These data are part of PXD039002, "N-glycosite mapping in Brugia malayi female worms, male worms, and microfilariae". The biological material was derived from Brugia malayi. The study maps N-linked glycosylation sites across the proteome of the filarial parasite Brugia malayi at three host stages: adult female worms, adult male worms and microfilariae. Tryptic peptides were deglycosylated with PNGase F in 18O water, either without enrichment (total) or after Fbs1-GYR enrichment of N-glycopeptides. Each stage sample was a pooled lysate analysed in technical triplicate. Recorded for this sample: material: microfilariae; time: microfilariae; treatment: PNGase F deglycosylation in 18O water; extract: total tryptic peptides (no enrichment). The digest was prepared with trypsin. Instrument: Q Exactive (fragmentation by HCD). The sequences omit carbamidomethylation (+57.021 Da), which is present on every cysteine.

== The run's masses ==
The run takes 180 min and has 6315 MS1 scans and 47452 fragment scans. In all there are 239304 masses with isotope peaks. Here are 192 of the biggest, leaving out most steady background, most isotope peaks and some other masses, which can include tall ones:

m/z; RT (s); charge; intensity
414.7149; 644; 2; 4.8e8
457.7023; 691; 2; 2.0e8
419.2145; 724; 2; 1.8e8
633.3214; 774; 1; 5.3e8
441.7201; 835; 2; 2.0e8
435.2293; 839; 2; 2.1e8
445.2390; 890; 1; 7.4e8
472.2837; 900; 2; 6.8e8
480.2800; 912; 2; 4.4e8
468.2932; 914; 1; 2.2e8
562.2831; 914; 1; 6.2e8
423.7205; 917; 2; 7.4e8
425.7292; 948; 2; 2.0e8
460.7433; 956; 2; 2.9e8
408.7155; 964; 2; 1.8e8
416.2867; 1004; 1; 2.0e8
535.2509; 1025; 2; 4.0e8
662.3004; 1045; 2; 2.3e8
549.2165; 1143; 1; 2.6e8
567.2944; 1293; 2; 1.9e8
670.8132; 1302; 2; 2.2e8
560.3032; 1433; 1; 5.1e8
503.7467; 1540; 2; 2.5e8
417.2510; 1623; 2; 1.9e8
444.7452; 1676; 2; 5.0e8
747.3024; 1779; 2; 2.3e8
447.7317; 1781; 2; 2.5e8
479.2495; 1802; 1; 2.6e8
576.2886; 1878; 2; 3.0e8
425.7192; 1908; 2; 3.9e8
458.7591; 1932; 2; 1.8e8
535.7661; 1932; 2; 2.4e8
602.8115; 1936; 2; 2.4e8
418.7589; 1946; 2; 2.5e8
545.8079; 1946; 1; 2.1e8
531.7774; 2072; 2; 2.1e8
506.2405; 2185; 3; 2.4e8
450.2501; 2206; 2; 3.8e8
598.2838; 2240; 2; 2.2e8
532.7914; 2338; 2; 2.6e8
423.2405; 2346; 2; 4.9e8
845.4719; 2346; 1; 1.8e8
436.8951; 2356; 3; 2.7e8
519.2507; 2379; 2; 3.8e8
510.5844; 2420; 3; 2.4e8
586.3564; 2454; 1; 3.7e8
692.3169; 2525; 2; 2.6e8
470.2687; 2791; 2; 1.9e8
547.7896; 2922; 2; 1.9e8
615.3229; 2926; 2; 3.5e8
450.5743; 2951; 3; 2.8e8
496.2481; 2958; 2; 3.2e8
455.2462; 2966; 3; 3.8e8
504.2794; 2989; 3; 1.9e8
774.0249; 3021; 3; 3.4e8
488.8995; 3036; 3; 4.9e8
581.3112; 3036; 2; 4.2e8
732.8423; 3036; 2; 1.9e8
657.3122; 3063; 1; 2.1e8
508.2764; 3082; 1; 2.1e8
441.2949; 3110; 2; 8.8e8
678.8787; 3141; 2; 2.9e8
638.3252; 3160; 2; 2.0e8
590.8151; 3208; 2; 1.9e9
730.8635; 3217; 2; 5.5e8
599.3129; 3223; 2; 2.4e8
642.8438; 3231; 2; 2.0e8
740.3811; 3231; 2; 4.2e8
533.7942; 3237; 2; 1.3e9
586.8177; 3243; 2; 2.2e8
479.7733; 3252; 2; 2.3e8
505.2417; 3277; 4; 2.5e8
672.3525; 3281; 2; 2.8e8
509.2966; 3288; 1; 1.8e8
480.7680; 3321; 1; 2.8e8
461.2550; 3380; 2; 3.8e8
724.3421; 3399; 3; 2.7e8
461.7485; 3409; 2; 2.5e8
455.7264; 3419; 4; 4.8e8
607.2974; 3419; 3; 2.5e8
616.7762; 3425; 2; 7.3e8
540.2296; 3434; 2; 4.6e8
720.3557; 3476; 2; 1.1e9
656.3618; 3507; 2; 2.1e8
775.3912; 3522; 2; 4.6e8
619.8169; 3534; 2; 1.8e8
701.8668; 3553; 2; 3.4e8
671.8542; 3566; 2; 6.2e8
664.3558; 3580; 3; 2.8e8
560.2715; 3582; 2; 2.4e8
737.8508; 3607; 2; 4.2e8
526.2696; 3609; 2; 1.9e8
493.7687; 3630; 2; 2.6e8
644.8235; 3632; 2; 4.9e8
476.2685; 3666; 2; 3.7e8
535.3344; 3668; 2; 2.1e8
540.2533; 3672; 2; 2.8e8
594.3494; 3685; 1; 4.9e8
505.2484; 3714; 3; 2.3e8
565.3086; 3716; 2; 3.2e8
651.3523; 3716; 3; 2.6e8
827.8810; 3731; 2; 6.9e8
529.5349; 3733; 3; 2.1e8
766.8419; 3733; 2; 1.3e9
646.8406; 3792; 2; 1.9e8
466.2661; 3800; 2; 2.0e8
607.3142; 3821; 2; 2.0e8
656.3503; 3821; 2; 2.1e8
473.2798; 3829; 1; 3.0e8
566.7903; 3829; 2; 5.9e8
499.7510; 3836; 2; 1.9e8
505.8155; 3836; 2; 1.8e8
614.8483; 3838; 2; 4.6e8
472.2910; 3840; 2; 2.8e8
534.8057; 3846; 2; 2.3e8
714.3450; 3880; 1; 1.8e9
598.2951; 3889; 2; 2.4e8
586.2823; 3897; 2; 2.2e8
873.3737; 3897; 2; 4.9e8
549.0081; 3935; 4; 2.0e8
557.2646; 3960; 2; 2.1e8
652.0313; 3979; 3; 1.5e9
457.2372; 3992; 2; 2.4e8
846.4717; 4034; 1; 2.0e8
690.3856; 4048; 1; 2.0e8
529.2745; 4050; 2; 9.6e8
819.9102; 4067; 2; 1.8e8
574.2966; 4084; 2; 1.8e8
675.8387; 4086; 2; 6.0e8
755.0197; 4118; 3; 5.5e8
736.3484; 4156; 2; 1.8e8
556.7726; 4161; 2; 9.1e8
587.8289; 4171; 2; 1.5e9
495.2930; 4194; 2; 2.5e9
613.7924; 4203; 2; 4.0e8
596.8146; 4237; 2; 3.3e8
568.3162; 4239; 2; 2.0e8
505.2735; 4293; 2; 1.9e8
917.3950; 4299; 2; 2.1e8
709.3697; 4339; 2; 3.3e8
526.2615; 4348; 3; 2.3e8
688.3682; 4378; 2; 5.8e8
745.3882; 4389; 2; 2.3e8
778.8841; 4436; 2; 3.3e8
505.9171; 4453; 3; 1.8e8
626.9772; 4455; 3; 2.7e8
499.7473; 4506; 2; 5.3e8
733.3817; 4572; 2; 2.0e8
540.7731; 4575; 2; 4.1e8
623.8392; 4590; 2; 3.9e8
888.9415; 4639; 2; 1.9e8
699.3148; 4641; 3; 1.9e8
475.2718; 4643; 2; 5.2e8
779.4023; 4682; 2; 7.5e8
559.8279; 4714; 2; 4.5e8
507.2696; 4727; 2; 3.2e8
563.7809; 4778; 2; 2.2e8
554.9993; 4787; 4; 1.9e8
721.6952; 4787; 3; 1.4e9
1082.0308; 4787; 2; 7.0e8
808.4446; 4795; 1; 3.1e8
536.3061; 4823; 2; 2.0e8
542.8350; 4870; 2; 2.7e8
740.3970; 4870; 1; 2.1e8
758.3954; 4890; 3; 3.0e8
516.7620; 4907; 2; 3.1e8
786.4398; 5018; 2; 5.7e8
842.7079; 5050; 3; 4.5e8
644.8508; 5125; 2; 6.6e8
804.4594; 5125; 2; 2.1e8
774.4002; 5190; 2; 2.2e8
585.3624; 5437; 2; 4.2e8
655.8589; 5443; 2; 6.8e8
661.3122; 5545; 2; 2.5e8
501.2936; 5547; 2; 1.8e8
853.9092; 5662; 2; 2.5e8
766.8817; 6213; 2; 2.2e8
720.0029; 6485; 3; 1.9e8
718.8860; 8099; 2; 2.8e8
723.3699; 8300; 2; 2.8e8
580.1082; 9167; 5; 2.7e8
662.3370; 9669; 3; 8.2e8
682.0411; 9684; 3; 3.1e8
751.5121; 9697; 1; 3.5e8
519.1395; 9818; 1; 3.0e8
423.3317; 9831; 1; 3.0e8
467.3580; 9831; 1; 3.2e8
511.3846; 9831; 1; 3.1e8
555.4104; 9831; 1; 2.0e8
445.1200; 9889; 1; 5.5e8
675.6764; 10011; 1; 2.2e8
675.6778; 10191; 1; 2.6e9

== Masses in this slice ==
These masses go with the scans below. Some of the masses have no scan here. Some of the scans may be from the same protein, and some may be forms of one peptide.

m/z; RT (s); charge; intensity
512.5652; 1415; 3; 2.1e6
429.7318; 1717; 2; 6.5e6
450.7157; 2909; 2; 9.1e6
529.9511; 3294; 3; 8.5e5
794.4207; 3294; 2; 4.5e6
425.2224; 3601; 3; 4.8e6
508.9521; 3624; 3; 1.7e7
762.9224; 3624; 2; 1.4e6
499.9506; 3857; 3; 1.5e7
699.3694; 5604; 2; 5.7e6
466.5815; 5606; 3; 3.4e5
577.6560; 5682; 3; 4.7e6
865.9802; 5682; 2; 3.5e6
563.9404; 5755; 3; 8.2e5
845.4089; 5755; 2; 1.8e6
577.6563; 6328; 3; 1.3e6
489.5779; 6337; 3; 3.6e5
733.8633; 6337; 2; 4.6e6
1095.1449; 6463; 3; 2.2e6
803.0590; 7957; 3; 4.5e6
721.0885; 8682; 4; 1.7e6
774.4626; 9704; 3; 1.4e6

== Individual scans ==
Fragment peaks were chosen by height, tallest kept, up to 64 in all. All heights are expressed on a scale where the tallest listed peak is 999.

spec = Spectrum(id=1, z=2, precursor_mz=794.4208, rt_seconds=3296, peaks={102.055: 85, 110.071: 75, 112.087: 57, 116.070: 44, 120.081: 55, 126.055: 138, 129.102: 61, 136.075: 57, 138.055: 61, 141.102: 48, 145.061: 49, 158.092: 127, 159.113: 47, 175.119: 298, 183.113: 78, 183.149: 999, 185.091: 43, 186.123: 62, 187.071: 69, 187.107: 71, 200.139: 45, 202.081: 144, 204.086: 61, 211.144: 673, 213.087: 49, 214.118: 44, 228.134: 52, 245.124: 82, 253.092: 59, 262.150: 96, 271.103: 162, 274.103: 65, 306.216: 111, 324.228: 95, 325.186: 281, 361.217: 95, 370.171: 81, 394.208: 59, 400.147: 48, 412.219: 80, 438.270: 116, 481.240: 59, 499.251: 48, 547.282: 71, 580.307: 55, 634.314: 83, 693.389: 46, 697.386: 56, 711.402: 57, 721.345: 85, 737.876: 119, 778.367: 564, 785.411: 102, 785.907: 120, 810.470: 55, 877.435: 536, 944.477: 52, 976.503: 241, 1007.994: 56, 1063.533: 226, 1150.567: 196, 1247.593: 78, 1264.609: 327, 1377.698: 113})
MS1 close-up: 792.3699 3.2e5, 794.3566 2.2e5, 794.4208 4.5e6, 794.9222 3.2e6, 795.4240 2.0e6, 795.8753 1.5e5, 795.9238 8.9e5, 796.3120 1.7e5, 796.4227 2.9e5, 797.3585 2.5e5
Identified fragments:
| m/z | ion |
|---|---|
| 175.119 | y1 +R |
| 262.150 | y2 +S |
| 361.217 | y3 +V |
| 547.282 | y5 +GE |
| 634.314 | y6 +S |
| 721.345 | y7 +S |
| 778.367 | y8 +G |
| 877.435 | y9 +V |
| 976.503 | y10 +V |
| 1063.533 | y11 +S |
| 1150.567 | y12 +S |
| 1264.609 | y13 +N |
| 1377.698 | y14 +I |
| 737.876 | y15++ +P |
| 211.144 | b2 +LP |
| 324.228 | b3 +I |
| 438.270 | b4 +N |
| 711.402 | b7 +SSV |
| 810.470 | b8 +V |
| 158.092 | y1-NH3 |
| 245.124 | y2-NH3 |
| 1247.593 | y13-NH3 |
| 306.216 | b3-H2O |
| 693.389 | b7-H2O |
| 183.149 | a2 |
| 785.411 | precursor-H2O++ |
| 785.907 | precursor-NH3++ |
| 145.061 | internal GS |
| 159.113 | internal SV-CO |
| 187.071 | internal GE |
| 187.107 | internal SV |
| 200.139 | internal IN-CO |
| 202.081 | internal NS |
| 228.134 | internal IN |
| 274.103 | internal SGE |
| 325.186 | internal PIN |
| 412.219 | internal PINS |
| 499.251 | internal PINSS |
| 102.055 | imm. E |
| 112.087 | imm. R-NH3 |
Likeliest peptide: LPINSSVVGSSGEVSR
Match confidence: almost certain
Protein: Pleiotropic regulator 1 (bma-plrg-1, A0A0K0IYL0)

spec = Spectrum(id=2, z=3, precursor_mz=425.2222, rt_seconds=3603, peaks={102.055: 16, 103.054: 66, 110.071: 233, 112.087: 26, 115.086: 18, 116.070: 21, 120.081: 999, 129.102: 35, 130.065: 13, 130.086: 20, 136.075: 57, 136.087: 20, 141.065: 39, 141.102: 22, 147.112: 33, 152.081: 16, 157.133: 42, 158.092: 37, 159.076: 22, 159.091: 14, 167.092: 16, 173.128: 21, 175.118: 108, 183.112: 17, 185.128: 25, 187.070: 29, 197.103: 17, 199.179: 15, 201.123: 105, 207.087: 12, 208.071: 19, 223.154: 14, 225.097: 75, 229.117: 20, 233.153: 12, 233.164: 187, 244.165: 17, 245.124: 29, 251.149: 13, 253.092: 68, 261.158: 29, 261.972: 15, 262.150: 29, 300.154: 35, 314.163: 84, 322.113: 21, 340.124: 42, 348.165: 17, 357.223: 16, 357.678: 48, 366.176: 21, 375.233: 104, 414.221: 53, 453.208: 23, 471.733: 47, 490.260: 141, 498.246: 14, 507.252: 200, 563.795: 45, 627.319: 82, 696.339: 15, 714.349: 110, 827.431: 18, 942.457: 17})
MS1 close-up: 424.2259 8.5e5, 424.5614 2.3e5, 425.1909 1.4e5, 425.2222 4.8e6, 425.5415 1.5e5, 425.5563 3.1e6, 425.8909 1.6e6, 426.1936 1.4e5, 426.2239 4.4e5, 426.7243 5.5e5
Identified fragments:
| m/z | ion |
|---|---|
| 175.118 | y1 +R |
| 262.150 | y2 +S |
| 375.233 | y3 +I |
| 490.260 | y4 +D |
| 627.319 | y5 +H |
| 314.163 | y5++ |
| 714.349 | y6 +S |
| 357.678 | y6++ |
| 827.431 | y7 +L |
| 414.221 | y7++ |
| 942.457 | y8 +D |
| 471.733 | y8++ |
| 507.252 | y9++ +A |
| 563.795 | y10++ +L |
| 261.158 | b2 +FL |
| 158.092 | y1-NH3 |
| 245.124 | y2-NH3 |
| 357.223 | y3-H2O |
| 696.339 | y6-H2O |
| 498.246 | y9-H2O++ |
| 233.164 | a2 |
| 157.133 | internal LA-CO |
| 159.076 | internal AD-CO |
| 173.128 | internal LS-CO |
| 183.112 | internal LS-H2O |
| 185.128 | internal LA |
| 187.070 | internal AD |
| 197.103 | internal SH-CO |
| 201.123 | internal LS |
| 207.087 | internal SH-H2O |
| 225.097 | internal SH |
| 229.117 | internal DL |
| 253.092 | internal HD |
| 300.154 | internal LAD |
| 322.113 | internal SHD-H2O |
| 340.124 | internal SHD |
| 366.176 | internal HDI |
| 453.208 | internal DLSH |
| 110.071 | imm. H |
| 112.087 | imm. R-NH3 |
| 120.081 | imm. F |
Likeliest peptide: FLADLSHDISR
Match confidence: almost certain
Protein: BMA-SEC-24.1, isoform b (bma-sec-24.1, A0A0J9Y382)

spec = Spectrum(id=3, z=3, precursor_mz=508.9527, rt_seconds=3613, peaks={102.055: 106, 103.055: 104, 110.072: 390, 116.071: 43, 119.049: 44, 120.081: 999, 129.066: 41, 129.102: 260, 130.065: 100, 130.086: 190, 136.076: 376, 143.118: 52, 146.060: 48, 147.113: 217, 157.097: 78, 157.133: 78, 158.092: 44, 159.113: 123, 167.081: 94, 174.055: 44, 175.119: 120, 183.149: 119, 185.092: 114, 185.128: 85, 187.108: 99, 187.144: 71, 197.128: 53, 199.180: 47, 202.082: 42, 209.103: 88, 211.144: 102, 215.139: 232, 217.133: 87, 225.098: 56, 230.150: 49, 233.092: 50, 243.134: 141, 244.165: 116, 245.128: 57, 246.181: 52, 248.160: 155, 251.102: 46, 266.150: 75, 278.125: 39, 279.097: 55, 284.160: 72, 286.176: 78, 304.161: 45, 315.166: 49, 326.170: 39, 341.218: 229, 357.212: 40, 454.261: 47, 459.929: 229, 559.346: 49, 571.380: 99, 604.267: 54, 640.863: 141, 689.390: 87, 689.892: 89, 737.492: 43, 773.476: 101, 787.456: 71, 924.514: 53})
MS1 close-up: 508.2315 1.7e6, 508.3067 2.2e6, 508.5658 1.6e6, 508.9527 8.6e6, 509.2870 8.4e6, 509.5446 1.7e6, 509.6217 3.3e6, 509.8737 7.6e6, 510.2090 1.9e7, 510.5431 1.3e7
Identified fragments:
| m/z | ion |
|---|---|
| 147.113 | y1 +K |
| 248.160 | y2 +T |
| 571.380 | y5 +PLI |
| 787.456 | y7 +SE |
| 924.514 | y8 +H |
| 640.863 | y12++ |
| 689.390 | y13++ +P |
| 459.929 | y13+++ |
| 245.128 | b2 +FP |
| 129.102 | y1-H2O |
| 130.086 | y1-NH3 |
| 230.150 | y2-H2O |
| 116.071 | y2-NH3++ |
| 217.133 | a2 |
| 266.150 | internal PSV-H2O |
| 284.160 | internal PSV |
| 286.176 | internal SVV |
| 357.212 | internal SVVA |
| 102.055 | imm. E |
| 110.072 | imm. H |
| 120.081 | imm. F |
| 689.892 | y13++ isotope |
Likeliest peptide: FPSVVAHSEPLITK
Match confidence: almost certain
Protein: Ribosomal protein (bma-rpl-1, A0A0J9Y0D6)

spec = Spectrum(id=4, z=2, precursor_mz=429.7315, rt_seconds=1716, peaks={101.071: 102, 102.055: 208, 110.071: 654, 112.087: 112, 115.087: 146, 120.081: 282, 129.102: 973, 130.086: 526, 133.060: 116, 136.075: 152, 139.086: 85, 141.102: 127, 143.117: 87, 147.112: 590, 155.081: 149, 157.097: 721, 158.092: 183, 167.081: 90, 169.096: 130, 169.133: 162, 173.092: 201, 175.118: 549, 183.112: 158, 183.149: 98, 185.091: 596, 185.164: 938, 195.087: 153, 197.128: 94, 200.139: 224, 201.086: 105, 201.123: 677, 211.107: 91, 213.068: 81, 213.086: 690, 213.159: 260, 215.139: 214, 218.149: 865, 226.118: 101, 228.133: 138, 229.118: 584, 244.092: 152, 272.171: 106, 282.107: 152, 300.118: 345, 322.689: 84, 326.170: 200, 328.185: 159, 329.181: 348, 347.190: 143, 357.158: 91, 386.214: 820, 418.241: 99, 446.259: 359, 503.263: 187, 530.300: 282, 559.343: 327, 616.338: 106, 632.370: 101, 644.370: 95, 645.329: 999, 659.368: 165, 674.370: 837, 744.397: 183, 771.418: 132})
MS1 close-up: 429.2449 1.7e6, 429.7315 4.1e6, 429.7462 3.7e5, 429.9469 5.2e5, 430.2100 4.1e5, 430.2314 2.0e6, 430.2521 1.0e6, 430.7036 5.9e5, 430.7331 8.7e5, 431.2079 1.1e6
Identified fragments:
| m/z | ion |
|---|---|
| 147.112 | y1 +K |
| 218.149 | y2 +A |
| 347.190 | y3 +E |
| 446.259 | y4 +V |
| 559.343 | y5 +L |
| 674.370 | y6 +D |
| 771.418 | y7 +P |
| 386.214 | y7++ |
| 185.091 | b2 +SP |
| 300.118 | b3 +D |
| 129.102 | y1-H2O |
| 130.086 | y1-NH3 |
| 200.139 | y2-H2O |
| 201.123 | y2-NH3 |
| 329.181 | y3-H2O |
| 167.081 | b2-H2O |
| 282.107 | b3-H2O |
| 157.097 | a2 |
| 326.170 | internal PDL |
| 328.185 | internal DLV |
| 102.055 | imm. E |
Likeliest peptide: SPDLVEAK
Match confidence: almost certain
Protein: Proteasome subunit alpha type (bma-pas-3, A0A0K0JRP3)

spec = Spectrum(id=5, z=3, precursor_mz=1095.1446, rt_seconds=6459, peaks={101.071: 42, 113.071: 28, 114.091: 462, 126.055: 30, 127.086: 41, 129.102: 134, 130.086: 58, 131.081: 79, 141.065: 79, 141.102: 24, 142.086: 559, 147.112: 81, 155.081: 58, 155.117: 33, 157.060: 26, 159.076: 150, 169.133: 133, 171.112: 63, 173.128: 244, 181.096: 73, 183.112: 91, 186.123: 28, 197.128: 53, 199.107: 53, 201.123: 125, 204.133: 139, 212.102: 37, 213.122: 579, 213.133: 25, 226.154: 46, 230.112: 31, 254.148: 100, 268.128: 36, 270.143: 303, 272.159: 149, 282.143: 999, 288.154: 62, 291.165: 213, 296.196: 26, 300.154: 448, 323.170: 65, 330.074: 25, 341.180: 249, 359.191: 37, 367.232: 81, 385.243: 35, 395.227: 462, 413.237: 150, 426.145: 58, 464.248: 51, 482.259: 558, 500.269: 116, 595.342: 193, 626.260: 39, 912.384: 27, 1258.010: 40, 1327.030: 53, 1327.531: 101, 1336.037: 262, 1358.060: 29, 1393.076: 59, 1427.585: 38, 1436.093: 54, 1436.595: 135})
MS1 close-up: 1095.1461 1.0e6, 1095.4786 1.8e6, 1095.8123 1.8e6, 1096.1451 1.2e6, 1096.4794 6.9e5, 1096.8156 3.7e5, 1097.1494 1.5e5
Identified fragments: none made
Likeliest peptide: not identified

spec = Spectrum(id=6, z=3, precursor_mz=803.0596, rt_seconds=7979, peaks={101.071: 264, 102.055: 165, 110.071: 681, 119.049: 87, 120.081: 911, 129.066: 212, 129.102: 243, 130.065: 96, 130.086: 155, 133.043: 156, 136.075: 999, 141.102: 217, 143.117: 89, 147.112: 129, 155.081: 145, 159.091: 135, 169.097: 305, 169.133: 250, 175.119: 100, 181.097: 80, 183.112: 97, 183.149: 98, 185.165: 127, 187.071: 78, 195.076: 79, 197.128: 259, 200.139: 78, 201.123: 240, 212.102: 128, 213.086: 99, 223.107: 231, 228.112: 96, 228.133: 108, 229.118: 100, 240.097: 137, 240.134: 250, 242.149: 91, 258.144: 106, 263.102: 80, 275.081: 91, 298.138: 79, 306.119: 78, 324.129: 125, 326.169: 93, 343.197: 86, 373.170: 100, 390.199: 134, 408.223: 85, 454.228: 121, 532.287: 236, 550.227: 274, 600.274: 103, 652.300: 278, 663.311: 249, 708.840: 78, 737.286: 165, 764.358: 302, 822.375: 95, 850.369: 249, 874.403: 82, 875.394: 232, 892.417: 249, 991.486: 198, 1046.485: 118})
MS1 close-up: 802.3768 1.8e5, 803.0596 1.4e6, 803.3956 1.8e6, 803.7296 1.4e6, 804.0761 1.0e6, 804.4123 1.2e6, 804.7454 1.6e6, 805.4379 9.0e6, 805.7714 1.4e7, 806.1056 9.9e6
Identified fragments:
| m/z | ion |
|---|---|
| 147.112 | y1 +K |
| 390.199 | y3 +NE |
| 550.227 | y4 +C |
| 663.311 | y5 +L |
| 764.358 | y6 +T |
| 892.417 | y7 +Q |
| 991.486 | y8 +V |
| 737.286 | b6 |
| 850.369 | b7 +I |
| 1046.485 | b9 +PV |
| 652.300 | b11++ +EQ |
| 708.840 | b12++ +L |
| 129.102 | y1-H2O |
| 130.086 | y1-NH3 |
| 258.144 | y2-H2O |
| 373.170 | y3-NH3 |
| 874.403 | y7-H2O |
| 875.394 | y7-NH3 |
| 223.107 | a2 |
| 822.375 | a7 |
| 169.133 | internal PV-CO |
| 187.071 | internal GE |
| 197.128 | internal PV |
| 200.139 | internal VQ-CO |
| 201.123 | internal VE-CO |
| 228.133 | internal VQ |
| 229.118 | internal VE |
| 242.149 | internal QL |
| 275.081 | internal CN |
| 306.119 | internal GEH-H2O |
| 324.129 | internal GEH |
| 326.169 | internal PVE |
| 343.197 | internal QTL |
| 454.228 | internal PVEQ |
| 101.071 | imm. Q |
| 102.055 | imm. E |
| 110.071 | imm. H |
| 133.043 | imm. C(cam) |
| 136.075 | imm. Y |
Likeliest peptide: YSYGEHIPVEQLVQTLCNEK
Match confidence: almost certain
Protein: Proteasome subunit alpha type (bma-pas-3, A0A0K0JRP3)

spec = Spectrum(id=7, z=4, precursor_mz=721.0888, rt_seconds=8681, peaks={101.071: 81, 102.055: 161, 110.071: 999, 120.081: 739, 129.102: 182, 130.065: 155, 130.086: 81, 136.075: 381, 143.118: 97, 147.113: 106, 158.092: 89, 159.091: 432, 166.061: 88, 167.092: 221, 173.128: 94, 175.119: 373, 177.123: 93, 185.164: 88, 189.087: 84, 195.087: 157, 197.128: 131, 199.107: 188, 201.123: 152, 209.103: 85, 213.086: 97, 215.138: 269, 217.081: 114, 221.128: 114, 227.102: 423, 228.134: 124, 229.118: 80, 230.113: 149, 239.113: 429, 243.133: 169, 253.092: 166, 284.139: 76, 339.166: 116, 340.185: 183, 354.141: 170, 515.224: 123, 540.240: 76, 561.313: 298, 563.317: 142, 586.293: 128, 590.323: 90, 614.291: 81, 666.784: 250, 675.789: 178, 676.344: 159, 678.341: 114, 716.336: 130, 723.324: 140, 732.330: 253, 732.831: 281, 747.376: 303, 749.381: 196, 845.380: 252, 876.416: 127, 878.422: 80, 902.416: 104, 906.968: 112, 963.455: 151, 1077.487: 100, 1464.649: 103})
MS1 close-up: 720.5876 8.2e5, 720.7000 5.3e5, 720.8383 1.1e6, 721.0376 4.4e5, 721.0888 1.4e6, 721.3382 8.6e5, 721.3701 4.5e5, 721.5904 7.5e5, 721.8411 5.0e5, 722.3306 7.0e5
Identified fragments:
| m/z | ion |
|---|---|
| 175.119 | y1 +R |
| 561.313 | y4 +SLW |
| 676.344 | y5 +D |
| 747.376 | y6 +A |
| 876.416 | y7 +E |
| 963.455 | y8 +S |
| 1077.487 | y9 +N |
| 239.113 | b2 +TH |
| 354.141 | b3 +D |
| 614.291 | b5 +LF |
| 515.224 | b8++ +YHD |
| 675.789 | b11++ +YGT |
| 732.330 | b12++ +L |
| 845.380 | b14++ +PE |
| 902.416 | b23+++ |
| 158.092 | y1-NH3 |
| 666.784 | b11-H2O++ |
| 723.324 | b12-H2O++ |
| 586.293 | a5 |
| 716.336 | precursor-NH3++++ |
| 173.128 | internal SL-CO |
| 189.087 | internal SE-CO |
| 197.128 | internal TL-H2O |
| 199.107 | internal PE-CO |
| 201.123 | internal SL |
| 215.138 | internal TL |
| 217.081 | internal SE |
| 227.102 | internal PE |
| 228.134 | internal LN |
| 229.118 | internal DL |
| 243.133 | internal EL |
| 253.092 | internal HD |
| 340.185 | internal LPE |
| 102.055 | imm. E |
| 110.071 | imm. H |
| 120.081 | imm. F |
| 136.075 | imm. Y |
| 159.091 | imm. W |
| 732.831 | b12++ isotope |
Likeliest peptide: THDLFYHDYGTLPELNSEADSLWR at M+2
Match confidence: almost certain
Protein: Pleiotropic regulator 1 (bma-plrg-1, A0A0K0IYL0)

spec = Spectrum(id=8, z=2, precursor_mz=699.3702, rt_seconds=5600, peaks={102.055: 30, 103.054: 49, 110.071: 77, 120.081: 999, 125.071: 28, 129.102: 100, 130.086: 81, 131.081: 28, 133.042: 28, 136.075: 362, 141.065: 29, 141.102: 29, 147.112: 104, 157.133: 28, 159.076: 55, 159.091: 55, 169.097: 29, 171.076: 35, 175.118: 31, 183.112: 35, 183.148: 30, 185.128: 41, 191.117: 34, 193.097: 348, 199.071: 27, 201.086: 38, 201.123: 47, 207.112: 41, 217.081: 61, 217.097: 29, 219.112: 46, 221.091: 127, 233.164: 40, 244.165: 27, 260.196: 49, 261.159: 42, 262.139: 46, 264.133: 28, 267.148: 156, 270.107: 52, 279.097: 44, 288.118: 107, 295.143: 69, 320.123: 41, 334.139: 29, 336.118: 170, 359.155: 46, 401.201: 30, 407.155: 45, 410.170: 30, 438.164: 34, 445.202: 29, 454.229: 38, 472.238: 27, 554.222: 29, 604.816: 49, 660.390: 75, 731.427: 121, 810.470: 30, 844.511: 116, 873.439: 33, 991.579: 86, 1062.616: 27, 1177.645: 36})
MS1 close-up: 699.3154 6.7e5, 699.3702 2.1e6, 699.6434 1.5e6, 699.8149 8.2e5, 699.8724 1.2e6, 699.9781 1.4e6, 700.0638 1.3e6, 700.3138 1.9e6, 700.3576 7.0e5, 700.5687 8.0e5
Identified fragments:
| m/z | ion |
|---|---|
| 147.112 | y1 +K |
| 260.196 | y2 +I |
| 660.390 | y6 |
| 731.427 | y7 +A |
| 844.511 | y8 +L |
| 991.579 | y9 +F |
| 1062.616 | y10 +A |
| 1177.645 | y11 +D |
| 221.091 | b2 +GY |
| 336.118 | b3 +D |
| 407.155 | b4 +A |
| 554.222 | b5 +F |
| 129.102 | y1-H2O |
| 130.086 | y1-NH3 |
| 193.097 | a2 |
| 131.081 | internal AS-CO |
| 141.065 | internal AS-H2O |
| 157.133 | internal LA-CO |
| 159.076 | internal AS |
| 185.128 | internal LA |
| 191.117 | internal AF-CO |
| 199.071 | internal SE-H2O |
| 201.086 | internal EA |
| 217.081 | internal SE |
| 219.112 | internal AF |
| 233.164 | internal FL-CO |
| 261.159 | internal FL |
| 270.107 | internal ASE-H2O |
| 279.097 | internal YD |
| 288.118 | internal ASE |
| 334.139 | internal DAF |
| 359.155 | internal ASEA |
| 401.201 | internal LASE |
| 102.055 | imm. E |
| 120.081 | imm. F |
| 136.075 | imm. Y |
Likeliest peptide: GYDAFLASEALIK
Match confidence: almost certain
Protein: Ribosomal protein (bma-rpl-1, A0A0J9Y0D6)

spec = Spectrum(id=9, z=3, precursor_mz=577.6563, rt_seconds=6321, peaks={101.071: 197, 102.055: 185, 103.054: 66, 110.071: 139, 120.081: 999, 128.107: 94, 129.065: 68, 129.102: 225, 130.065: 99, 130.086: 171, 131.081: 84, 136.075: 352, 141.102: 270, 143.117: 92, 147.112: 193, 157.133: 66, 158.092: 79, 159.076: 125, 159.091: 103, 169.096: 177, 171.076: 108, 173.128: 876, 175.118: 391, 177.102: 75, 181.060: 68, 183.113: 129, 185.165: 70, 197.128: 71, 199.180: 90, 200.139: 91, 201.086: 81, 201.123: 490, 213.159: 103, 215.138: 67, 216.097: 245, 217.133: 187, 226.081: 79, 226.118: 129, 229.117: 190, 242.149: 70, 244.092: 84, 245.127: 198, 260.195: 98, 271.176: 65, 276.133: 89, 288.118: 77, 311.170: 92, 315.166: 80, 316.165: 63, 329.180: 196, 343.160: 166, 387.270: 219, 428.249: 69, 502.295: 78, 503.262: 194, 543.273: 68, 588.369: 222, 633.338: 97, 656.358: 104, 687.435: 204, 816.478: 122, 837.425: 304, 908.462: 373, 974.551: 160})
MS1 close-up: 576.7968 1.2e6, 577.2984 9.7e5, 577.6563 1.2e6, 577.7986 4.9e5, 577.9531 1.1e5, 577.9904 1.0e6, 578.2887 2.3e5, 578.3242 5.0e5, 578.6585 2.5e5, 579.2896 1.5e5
Identified fragments:
| m/z | ion |
|---|---|
| 147.112 | y1 +K |
| 260.195 | y2 +I |
| 588.369 | y5 +SQL |
| 687.435 | y6 +V |
| 816.478 | y7 +E |
| 974.551 | y9 +SA |
| 201.123 | b2 +TV |
| 543.273 | b5 +VEN |
| 656.358 | b6 +L |
| 129.102 | y1-H2O |
| 130.086 | y1-NH3 |
| 183.113 | b2-H2O |
| 173.128 | a2 |
| 288.118 | internal SAE |
| 311.170 | internal NLT-H2O |
| 315.166 | internal VSQ |
| 329.180 | internal NLT |
| 343.160 | internal VEN |
| 428.249 | internal VSQL |
| 101.071 | imm. Q |
| 102.055 | imm. E |
Likeliest peptide: TVVENLTSAEVSQLIK
Match confidence: almost certain
Protein: Proteasome subunit alpha type (bma-pas-3, A0A0K0JRP3)
Looks chimeric with: FPAGFMDVIR, 2+, precursor 576.80. Ions: y1 175.118, b2 245.127, b3 316.165, y3 387.270, y4 502.295, y5 633.338, y7 837.425, y8 908.462

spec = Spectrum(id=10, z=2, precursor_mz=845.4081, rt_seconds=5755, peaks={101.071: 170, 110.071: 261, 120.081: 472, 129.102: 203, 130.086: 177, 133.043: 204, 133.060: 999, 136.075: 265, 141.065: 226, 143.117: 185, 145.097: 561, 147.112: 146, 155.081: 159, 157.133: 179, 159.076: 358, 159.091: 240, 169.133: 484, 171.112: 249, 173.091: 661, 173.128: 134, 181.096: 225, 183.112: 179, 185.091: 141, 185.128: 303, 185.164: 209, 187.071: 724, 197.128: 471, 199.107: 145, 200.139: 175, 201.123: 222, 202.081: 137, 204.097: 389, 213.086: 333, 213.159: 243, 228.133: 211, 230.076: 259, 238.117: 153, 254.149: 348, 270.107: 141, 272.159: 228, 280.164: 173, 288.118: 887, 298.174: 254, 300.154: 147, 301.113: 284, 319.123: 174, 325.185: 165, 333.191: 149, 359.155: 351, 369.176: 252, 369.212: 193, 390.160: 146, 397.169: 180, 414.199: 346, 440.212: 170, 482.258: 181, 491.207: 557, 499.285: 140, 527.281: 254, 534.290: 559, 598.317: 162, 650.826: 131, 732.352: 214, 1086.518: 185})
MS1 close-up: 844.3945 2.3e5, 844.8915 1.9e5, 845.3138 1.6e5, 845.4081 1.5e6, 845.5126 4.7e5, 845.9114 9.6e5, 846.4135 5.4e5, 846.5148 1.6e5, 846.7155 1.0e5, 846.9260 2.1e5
Identified fragments:
| m/z | ion |
|---|---|
| 133.060 | y1 +N |
| 204.097 | y2 +A |
| 319.123 | y3 +D |
| 390.160 | y4 +A |
| 491.207 | y5 +T |
| 732.352 | y8 +AGI |
| 185.128 | b2 +LA |
| 300.154 | b3 +D |
| 414.199 | b4 +N |
| 527.281 | b5 +I |
| 598.317 | b6 +A |
| 1086.518 | b11 |
| 187.071 | y2-NH3 |
| 301.113 | y3-H2O |
| 397.169 | b4-NH3 |
| 157.133 | a2 |
| 272.159 | a3 |
| 499.285 | a5 |
| 228.133 | internal VAG |
| 270.107 | internal TAD-H2O |
| 288.118 | internal TAD |
| 359.155 | internal TADA |
| 133.043 | imm. C(cam) |
Likeliest peptide: LADNIACTVAGITADAN
Match confidence: almost certain
Protein: Proteasome subunit alpha type (bma-pas-3, A0A0K0JRP3)

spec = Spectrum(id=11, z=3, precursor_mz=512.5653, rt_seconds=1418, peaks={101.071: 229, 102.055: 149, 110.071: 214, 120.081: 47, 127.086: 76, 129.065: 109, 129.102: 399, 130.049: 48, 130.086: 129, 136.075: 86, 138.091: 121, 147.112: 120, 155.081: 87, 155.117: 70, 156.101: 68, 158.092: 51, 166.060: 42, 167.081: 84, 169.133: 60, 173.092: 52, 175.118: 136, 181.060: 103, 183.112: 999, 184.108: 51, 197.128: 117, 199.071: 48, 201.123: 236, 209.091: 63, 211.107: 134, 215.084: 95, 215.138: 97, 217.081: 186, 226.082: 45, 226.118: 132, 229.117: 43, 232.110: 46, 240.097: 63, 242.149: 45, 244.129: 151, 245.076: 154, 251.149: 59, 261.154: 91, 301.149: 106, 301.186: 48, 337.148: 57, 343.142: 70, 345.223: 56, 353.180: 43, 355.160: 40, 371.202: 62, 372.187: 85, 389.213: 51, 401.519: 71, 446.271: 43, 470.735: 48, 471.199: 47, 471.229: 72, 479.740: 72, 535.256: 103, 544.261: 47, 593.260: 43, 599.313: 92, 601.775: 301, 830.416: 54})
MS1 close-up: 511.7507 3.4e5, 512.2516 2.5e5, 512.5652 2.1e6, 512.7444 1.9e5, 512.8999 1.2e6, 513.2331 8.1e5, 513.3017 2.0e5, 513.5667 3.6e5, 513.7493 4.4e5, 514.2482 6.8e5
Identified fragments: none made
Likeliest peptide: none found

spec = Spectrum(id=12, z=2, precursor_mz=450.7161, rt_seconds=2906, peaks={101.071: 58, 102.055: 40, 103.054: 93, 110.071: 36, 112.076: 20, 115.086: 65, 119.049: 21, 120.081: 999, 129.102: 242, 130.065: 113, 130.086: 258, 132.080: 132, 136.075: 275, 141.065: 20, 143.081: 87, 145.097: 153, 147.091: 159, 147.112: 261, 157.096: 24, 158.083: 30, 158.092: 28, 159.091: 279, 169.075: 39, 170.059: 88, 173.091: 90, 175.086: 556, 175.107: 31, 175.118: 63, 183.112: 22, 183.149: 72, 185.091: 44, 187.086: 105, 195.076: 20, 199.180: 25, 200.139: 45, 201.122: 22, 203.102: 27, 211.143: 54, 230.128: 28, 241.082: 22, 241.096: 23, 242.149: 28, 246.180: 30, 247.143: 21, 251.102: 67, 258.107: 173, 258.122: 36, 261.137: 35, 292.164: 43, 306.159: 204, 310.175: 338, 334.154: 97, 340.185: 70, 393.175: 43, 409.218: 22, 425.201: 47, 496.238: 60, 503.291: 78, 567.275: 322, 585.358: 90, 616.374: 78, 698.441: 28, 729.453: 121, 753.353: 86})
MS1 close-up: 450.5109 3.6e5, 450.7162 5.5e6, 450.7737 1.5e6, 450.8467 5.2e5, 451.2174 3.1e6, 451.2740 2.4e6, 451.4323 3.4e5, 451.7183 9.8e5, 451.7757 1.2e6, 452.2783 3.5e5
Identified fragments:
| m/z | ion |
|---|---|
| 147.112 | y1 +K |
| 310.175 | y2 +Y |
| 425.201 | y3 +D |
| 496.238 | y4 +A |
| 567.275 | y5 +A |
| 753.353 | y6 +W |
| 334.154 | b2 +FW |
| 129.102 | y1-H2O |
| 130.086 | y1-NH3 |
| 292.164 | y2-H2O |
| 306.159 | a2 |
| 115.086 | internal AA-CO |
| 143.081 | internal AA |
| 230.128 | internal WA-CO |
| 258.107 | internal AAD |
| 258.122 | internal WA |
| 120.081 | imm. F |
| 136.075 | imm. Y |
| 159.091 | imm. W |
Likeliest peptide: FWAADYK
Match confidence: almost certain
Protein: Proteasome subunit alpha type (bma-pas-3, A0A0K0JRP3)

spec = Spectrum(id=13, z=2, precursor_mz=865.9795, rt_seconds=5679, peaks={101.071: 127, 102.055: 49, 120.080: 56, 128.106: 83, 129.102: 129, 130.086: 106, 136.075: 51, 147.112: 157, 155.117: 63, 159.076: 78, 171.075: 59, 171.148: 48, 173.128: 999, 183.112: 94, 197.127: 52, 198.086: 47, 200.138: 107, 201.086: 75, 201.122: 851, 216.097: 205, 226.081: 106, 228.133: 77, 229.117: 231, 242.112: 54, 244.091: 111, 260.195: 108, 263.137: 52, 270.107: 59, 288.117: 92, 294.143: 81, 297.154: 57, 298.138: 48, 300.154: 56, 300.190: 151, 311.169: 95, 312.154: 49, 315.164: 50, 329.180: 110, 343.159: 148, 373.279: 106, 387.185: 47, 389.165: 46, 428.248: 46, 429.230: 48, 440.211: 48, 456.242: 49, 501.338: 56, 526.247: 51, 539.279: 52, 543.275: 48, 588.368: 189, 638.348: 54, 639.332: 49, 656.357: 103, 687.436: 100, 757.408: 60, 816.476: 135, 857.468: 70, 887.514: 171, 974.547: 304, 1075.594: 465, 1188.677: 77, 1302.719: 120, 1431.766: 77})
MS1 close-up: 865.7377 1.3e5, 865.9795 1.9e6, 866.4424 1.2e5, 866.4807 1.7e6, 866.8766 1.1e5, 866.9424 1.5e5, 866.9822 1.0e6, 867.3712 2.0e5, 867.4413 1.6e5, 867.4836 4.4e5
The same neutral mass as scan 9, at another charge, but 11 min earlier. The peaks in common include scan 9's b5, b6, y1, y2, y5, y6, y7 and y9.
Identified fragments:
| m/z | ion |
|---|---|
| 147.112 | y1 +K |
| 260.195 | y2 +I |
| 373.279 | y3 +L |
| 501.338 | y4 +Q |
| 588.368 | y5 +S |
| 687.436 | y6 +V |
| 816.476 | y7 +E |
| 887.514 | y8 +A |
| 974.547 | y9 +S |
| 1075.594 | y10 +T |
| 1188.677 | y11 +L |
| 1302.719 | y12 +N |
| 1431.766 | y13 +E |
| 201.122 | b2 +TV |
| 300.190 | b3 +V |
| 429.230 | b4 +E |
| 543.275 | b5 +N |
| 656.357 | b6 +L |
| 757.408 | b7 +T |
| 129.102 | y1-H2O |
| 130.086 | y1-NH3 |
| 183.112 | b2-H2O |
| 526.247 | b5-NH3 |
| 638.348 | b6-H2O |
| 639.332 | b6-NH3 |
| 173.128 | a2 |
| 857.468 | precursor-NH3++ |
| 159.076 | internal SA |
| 198.086 | internal SQ-H2O |
| 200.138 | internal NL-CO |
| 201.086 | internal AE |
| 216.097 | internal SQ |
| 226.081 | internal EN-H2O |
| 228.133 | internal NL |
| 229.117 | internal VE |
| 244.091 | internal EN |
| 270.107 | internal SAE-H2O |
| 288.117 | internal SAE |
| 297.154 | internal VSQ-H2O |
| 300.154 | internal AEV |
| 311.169 | internal NLT-H2O |
| 315.164 | internal VSQ |
| 329.180 | internal NLT |
| 343.159 | internal VEN |
| 387.185 | internal SAEV |
| 389.165 | internal TSAE |
| 428.248 | internal VSQL |
| 456.242 | internal VENL |
| 101.071 | imm. Q |
| 102.055 | imm. E |
Likeliest peptide: TVVENLTSAEVSQLIK
Match confidence: almost certain
Protein: Proteasome subunit alpha type (bma-pas-3, A0A0K0JRP3)

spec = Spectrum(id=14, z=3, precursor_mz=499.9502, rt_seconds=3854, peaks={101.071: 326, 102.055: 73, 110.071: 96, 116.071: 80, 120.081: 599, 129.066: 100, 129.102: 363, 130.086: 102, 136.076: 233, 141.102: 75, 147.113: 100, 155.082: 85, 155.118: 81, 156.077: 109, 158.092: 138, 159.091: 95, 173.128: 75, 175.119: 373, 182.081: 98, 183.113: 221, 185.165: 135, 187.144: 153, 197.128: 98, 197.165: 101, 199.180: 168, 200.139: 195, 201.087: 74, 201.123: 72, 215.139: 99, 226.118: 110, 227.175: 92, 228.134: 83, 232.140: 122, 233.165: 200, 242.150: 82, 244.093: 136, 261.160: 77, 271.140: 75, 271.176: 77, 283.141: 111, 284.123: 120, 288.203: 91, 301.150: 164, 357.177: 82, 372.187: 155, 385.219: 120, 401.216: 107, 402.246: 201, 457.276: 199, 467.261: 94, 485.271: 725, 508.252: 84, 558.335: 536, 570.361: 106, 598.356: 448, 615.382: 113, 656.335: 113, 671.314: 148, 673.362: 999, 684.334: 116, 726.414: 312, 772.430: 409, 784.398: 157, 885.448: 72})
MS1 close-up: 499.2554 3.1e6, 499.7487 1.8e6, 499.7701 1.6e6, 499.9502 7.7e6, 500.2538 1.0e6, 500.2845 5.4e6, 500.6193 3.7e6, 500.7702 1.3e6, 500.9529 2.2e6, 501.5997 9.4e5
Identified fragments: none made
Likeliest peptide: none found

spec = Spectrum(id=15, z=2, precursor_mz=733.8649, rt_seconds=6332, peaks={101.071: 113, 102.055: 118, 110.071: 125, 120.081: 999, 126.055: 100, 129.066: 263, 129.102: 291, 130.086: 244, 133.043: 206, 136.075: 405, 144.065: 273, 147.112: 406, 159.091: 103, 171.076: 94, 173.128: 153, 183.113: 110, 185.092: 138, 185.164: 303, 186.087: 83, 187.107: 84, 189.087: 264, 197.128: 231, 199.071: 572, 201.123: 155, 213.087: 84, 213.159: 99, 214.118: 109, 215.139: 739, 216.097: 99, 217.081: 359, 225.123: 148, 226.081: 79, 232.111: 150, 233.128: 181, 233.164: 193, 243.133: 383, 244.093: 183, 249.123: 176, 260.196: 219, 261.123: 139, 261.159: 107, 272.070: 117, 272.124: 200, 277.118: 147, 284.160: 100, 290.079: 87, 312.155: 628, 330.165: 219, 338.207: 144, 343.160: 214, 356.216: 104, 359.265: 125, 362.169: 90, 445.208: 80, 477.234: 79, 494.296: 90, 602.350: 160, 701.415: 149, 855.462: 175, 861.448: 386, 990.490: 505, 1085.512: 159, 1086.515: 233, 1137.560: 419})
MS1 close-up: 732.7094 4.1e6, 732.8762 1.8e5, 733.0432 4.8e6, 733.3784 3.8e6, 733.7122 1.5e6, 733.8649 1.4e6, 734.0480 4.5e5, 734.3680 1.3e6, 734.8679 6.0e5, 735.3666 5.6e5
Identified fragments:
| m/z | ion |
|---|---|
| 147.112 | y1 +K |
| 260.196 | y2 +L |
| 359.265 | y3 +V |
| 602.350 | y5 +NE |
| 701.415 | y6 +V |
| 861.448 | y7 +C |
| 990.490 | y8 +E |
| 1137.560 | y9 +F |
| 217.081 | b2 +DT |
| 330.165 | b3 +L |
| 477.234 | b4 +F |
| 129.102 | y1-H2O |
| 130.086 | y1-NH3 |
| 199.071 | b2-H2O |
| 312.155 | b3-H2O |
| 189.087 | a2 |
| 185.164 | internal VL-CO |
| 197.128 | internal TL-H2O |
| 213.159 | internal VL |
| 214.118 | internal VN |
| 215.139 | internal TL |
| 216.097 | internal NE-CO |
| 226.081 | internal NE-H2O |
| 233.164 | internal LF-CO |
| 244.093 | internal NE |
| 249.123 | internal FE-CO |
| 261.159 | internal LF |
| 272.070 | internal EC-H2O |
| 277.118 | internal FE |
| 290.079 | internal EC |
| 343.160 | internal VNE |
| 102.055 | imm. E |
| 120.081 | imm. F |
| 133.043 | imm. C(cam) |
Likeliest peptide: DTLFECVNEVLK
Match confidence: almost certain
Protein: Ribosomal protein (bma-rpl-1, A0A0J9Y0D6)
Looks chimeric with: EILVGDVGQTVDDPYTTFVK, 3+, precursor 732.71. Ions: b2 243.133, b3 356.216, y4 494.296, y7 855.462, y9 1085.512

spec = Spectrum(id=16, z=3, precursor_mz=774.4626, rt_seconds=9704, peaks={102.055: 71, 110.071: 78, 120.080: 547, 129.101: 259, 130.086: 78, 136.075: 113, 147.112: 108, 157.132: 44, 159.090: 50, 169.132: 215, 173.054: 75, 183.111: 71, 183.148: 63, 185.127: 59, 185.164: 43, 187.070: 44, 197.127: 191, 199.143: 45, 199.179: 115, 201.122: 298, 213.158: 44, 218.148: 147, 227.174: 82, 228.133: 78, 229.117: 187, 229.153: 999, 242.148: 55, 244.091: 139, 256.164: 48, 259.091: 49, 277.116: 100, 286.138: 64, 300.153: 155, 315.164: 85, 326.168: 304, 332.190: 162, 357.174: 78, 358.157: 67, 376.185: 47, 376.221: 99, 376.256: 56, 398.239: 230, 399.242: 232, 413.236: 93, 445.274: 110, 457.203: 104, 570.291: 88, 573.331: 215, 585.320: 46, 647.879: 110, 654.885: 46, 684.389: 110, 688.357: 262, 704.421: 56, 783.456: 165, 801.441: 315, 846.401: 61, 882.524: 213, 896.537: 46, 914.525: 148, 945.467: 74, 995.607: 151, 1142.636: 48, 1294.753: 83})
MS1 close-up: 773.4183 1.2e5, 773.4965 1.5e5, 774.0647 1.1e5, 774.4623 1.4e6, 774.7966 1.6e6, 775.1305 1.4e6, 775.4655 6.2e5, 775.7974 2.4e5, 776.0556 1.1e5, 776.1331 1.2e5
Identified fragments:
| m/z | ion |
|---|---|
| 147.112 | y1 +K |
| 218.148 | y2 +A |
| 332.190 | y3 +N |
| 445.274 | y4 +L |
| 573.331 | y6 +GA |
| 688.357 | y7 +D |
| 801.441 | y8 +L |
| 914.525 | y9 +I |
| 1142.636 | y11 +DL |
| 585.320 | b5 |
| 684.389 | b6 +V |
| 783.456 | b7 +V |
| 882.524 | b8 +V |
| 995.607 | b9 +L |
| 1294.753 | b12 +LAD |
| 647.879 | b12++ |
| 704.421 | b13++ +L |
| 129.101 | y1-H2O |
| 130.086 | y1-NH3 |
| 201.122 | y2-NH3 |
| 315.164 | y3-NH3 |
| 242.148 | internal GAL |
| 244.091 | internal DGA |
| 286.138 | internal LDG |
| 300.153 | internal LAD |
| 357.174 | internal LDGA |
| 358.157 | internal VEE |
| 413.236 | internal LLAD |
| 102.055 | imm. E |
Likeliest peptide: VKVEEVVVLLADLILDGALNAK
Match confidence: almost certain
Protein: COP9 signalosome complex subunit 2 (bma-csn-2, A0A0J9Y8E3)

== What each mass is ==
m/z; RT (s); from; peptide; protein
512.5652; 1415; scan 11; unlabelled; -
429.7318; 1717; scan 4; SPDLVEAK; bma-pas-3
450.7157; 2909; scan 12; FWAADYK; bma-pas-3
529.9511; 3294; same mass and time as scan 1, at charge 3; LPINSSVVGSSGEVSR; bma-plrg-1
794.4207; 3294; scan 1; LPINSSVVGSSGEVSR; bma-plrg-1
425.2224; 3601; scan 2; FLADLSHDISR; bma-sec-24.1
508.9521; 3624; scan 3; FPSVVAHSEPLITK; bma-rpl-1
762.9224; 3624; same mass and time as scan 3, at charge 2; FPSVVAHSEPLITK; bma-rpl-1
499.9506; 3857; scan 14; unlabelled; -
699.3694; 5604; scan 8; GYDAFLASEALIK; bma-rpl-1
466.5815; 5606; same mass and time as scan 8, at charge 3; GYDAFLASEALIK; bma-rpl-1
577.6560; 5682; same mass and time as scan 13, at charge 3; TVVENLTSAEVSQLIK; bma-pas-3
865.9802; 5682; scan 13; TVVENLTSAEVSQLIK; bma-pas-3
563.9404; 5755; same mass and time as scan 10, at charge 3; LADNIACTVAGITADAN; bma-pas-3
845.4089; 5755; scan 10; LADNIACTVAGITADAN; bma-pas-3
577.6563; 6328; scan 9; TVVENLTSAEVSQLIK; bma-pas-3
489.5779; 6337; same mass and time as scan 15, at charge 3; DTLFECVNEVLK; bma-rpl-1
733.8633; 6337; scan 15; DTLFECVNEVLK; bma-rpl-1
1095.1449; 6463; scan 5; unlabelled; -
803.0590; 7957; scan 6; YSYGEHIPVEQLVQTLCNEK; bma-pas-3
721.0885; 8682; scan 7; THDLFYHDYGTLPELNSEADSLWR at M+2; bma-plrg-1
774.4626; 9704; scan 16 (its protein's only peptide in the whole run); VKVEEVVVLLADLILDGALNAK; bma-csn-2 (rests on one peptide)

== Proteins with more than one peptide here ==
- Scans 1 and 7: 2 peptides of Pleiotropic regulator 1 (bma-plrg-1, A0A0K0IYL0). These scans cover residues 46-69 and 98-113 of its 484 residues.
- Scans 3, 8 and 15: 3 peptides of Ribosomal protein (bma-rpl-1, A0A0J9Y0D6). These scans cover residues 7-18, 105-117 and 133-146 of its 216 residues.
- Scans 4, 6, 9, 10, 12 and 13: 5 peptides of Proteasome subunit alpha type (bma-pas-3, A0A0K0JRP3). These scans cover residues 68-84, 92-118, 181-188 and 220-235 of its 250 residues.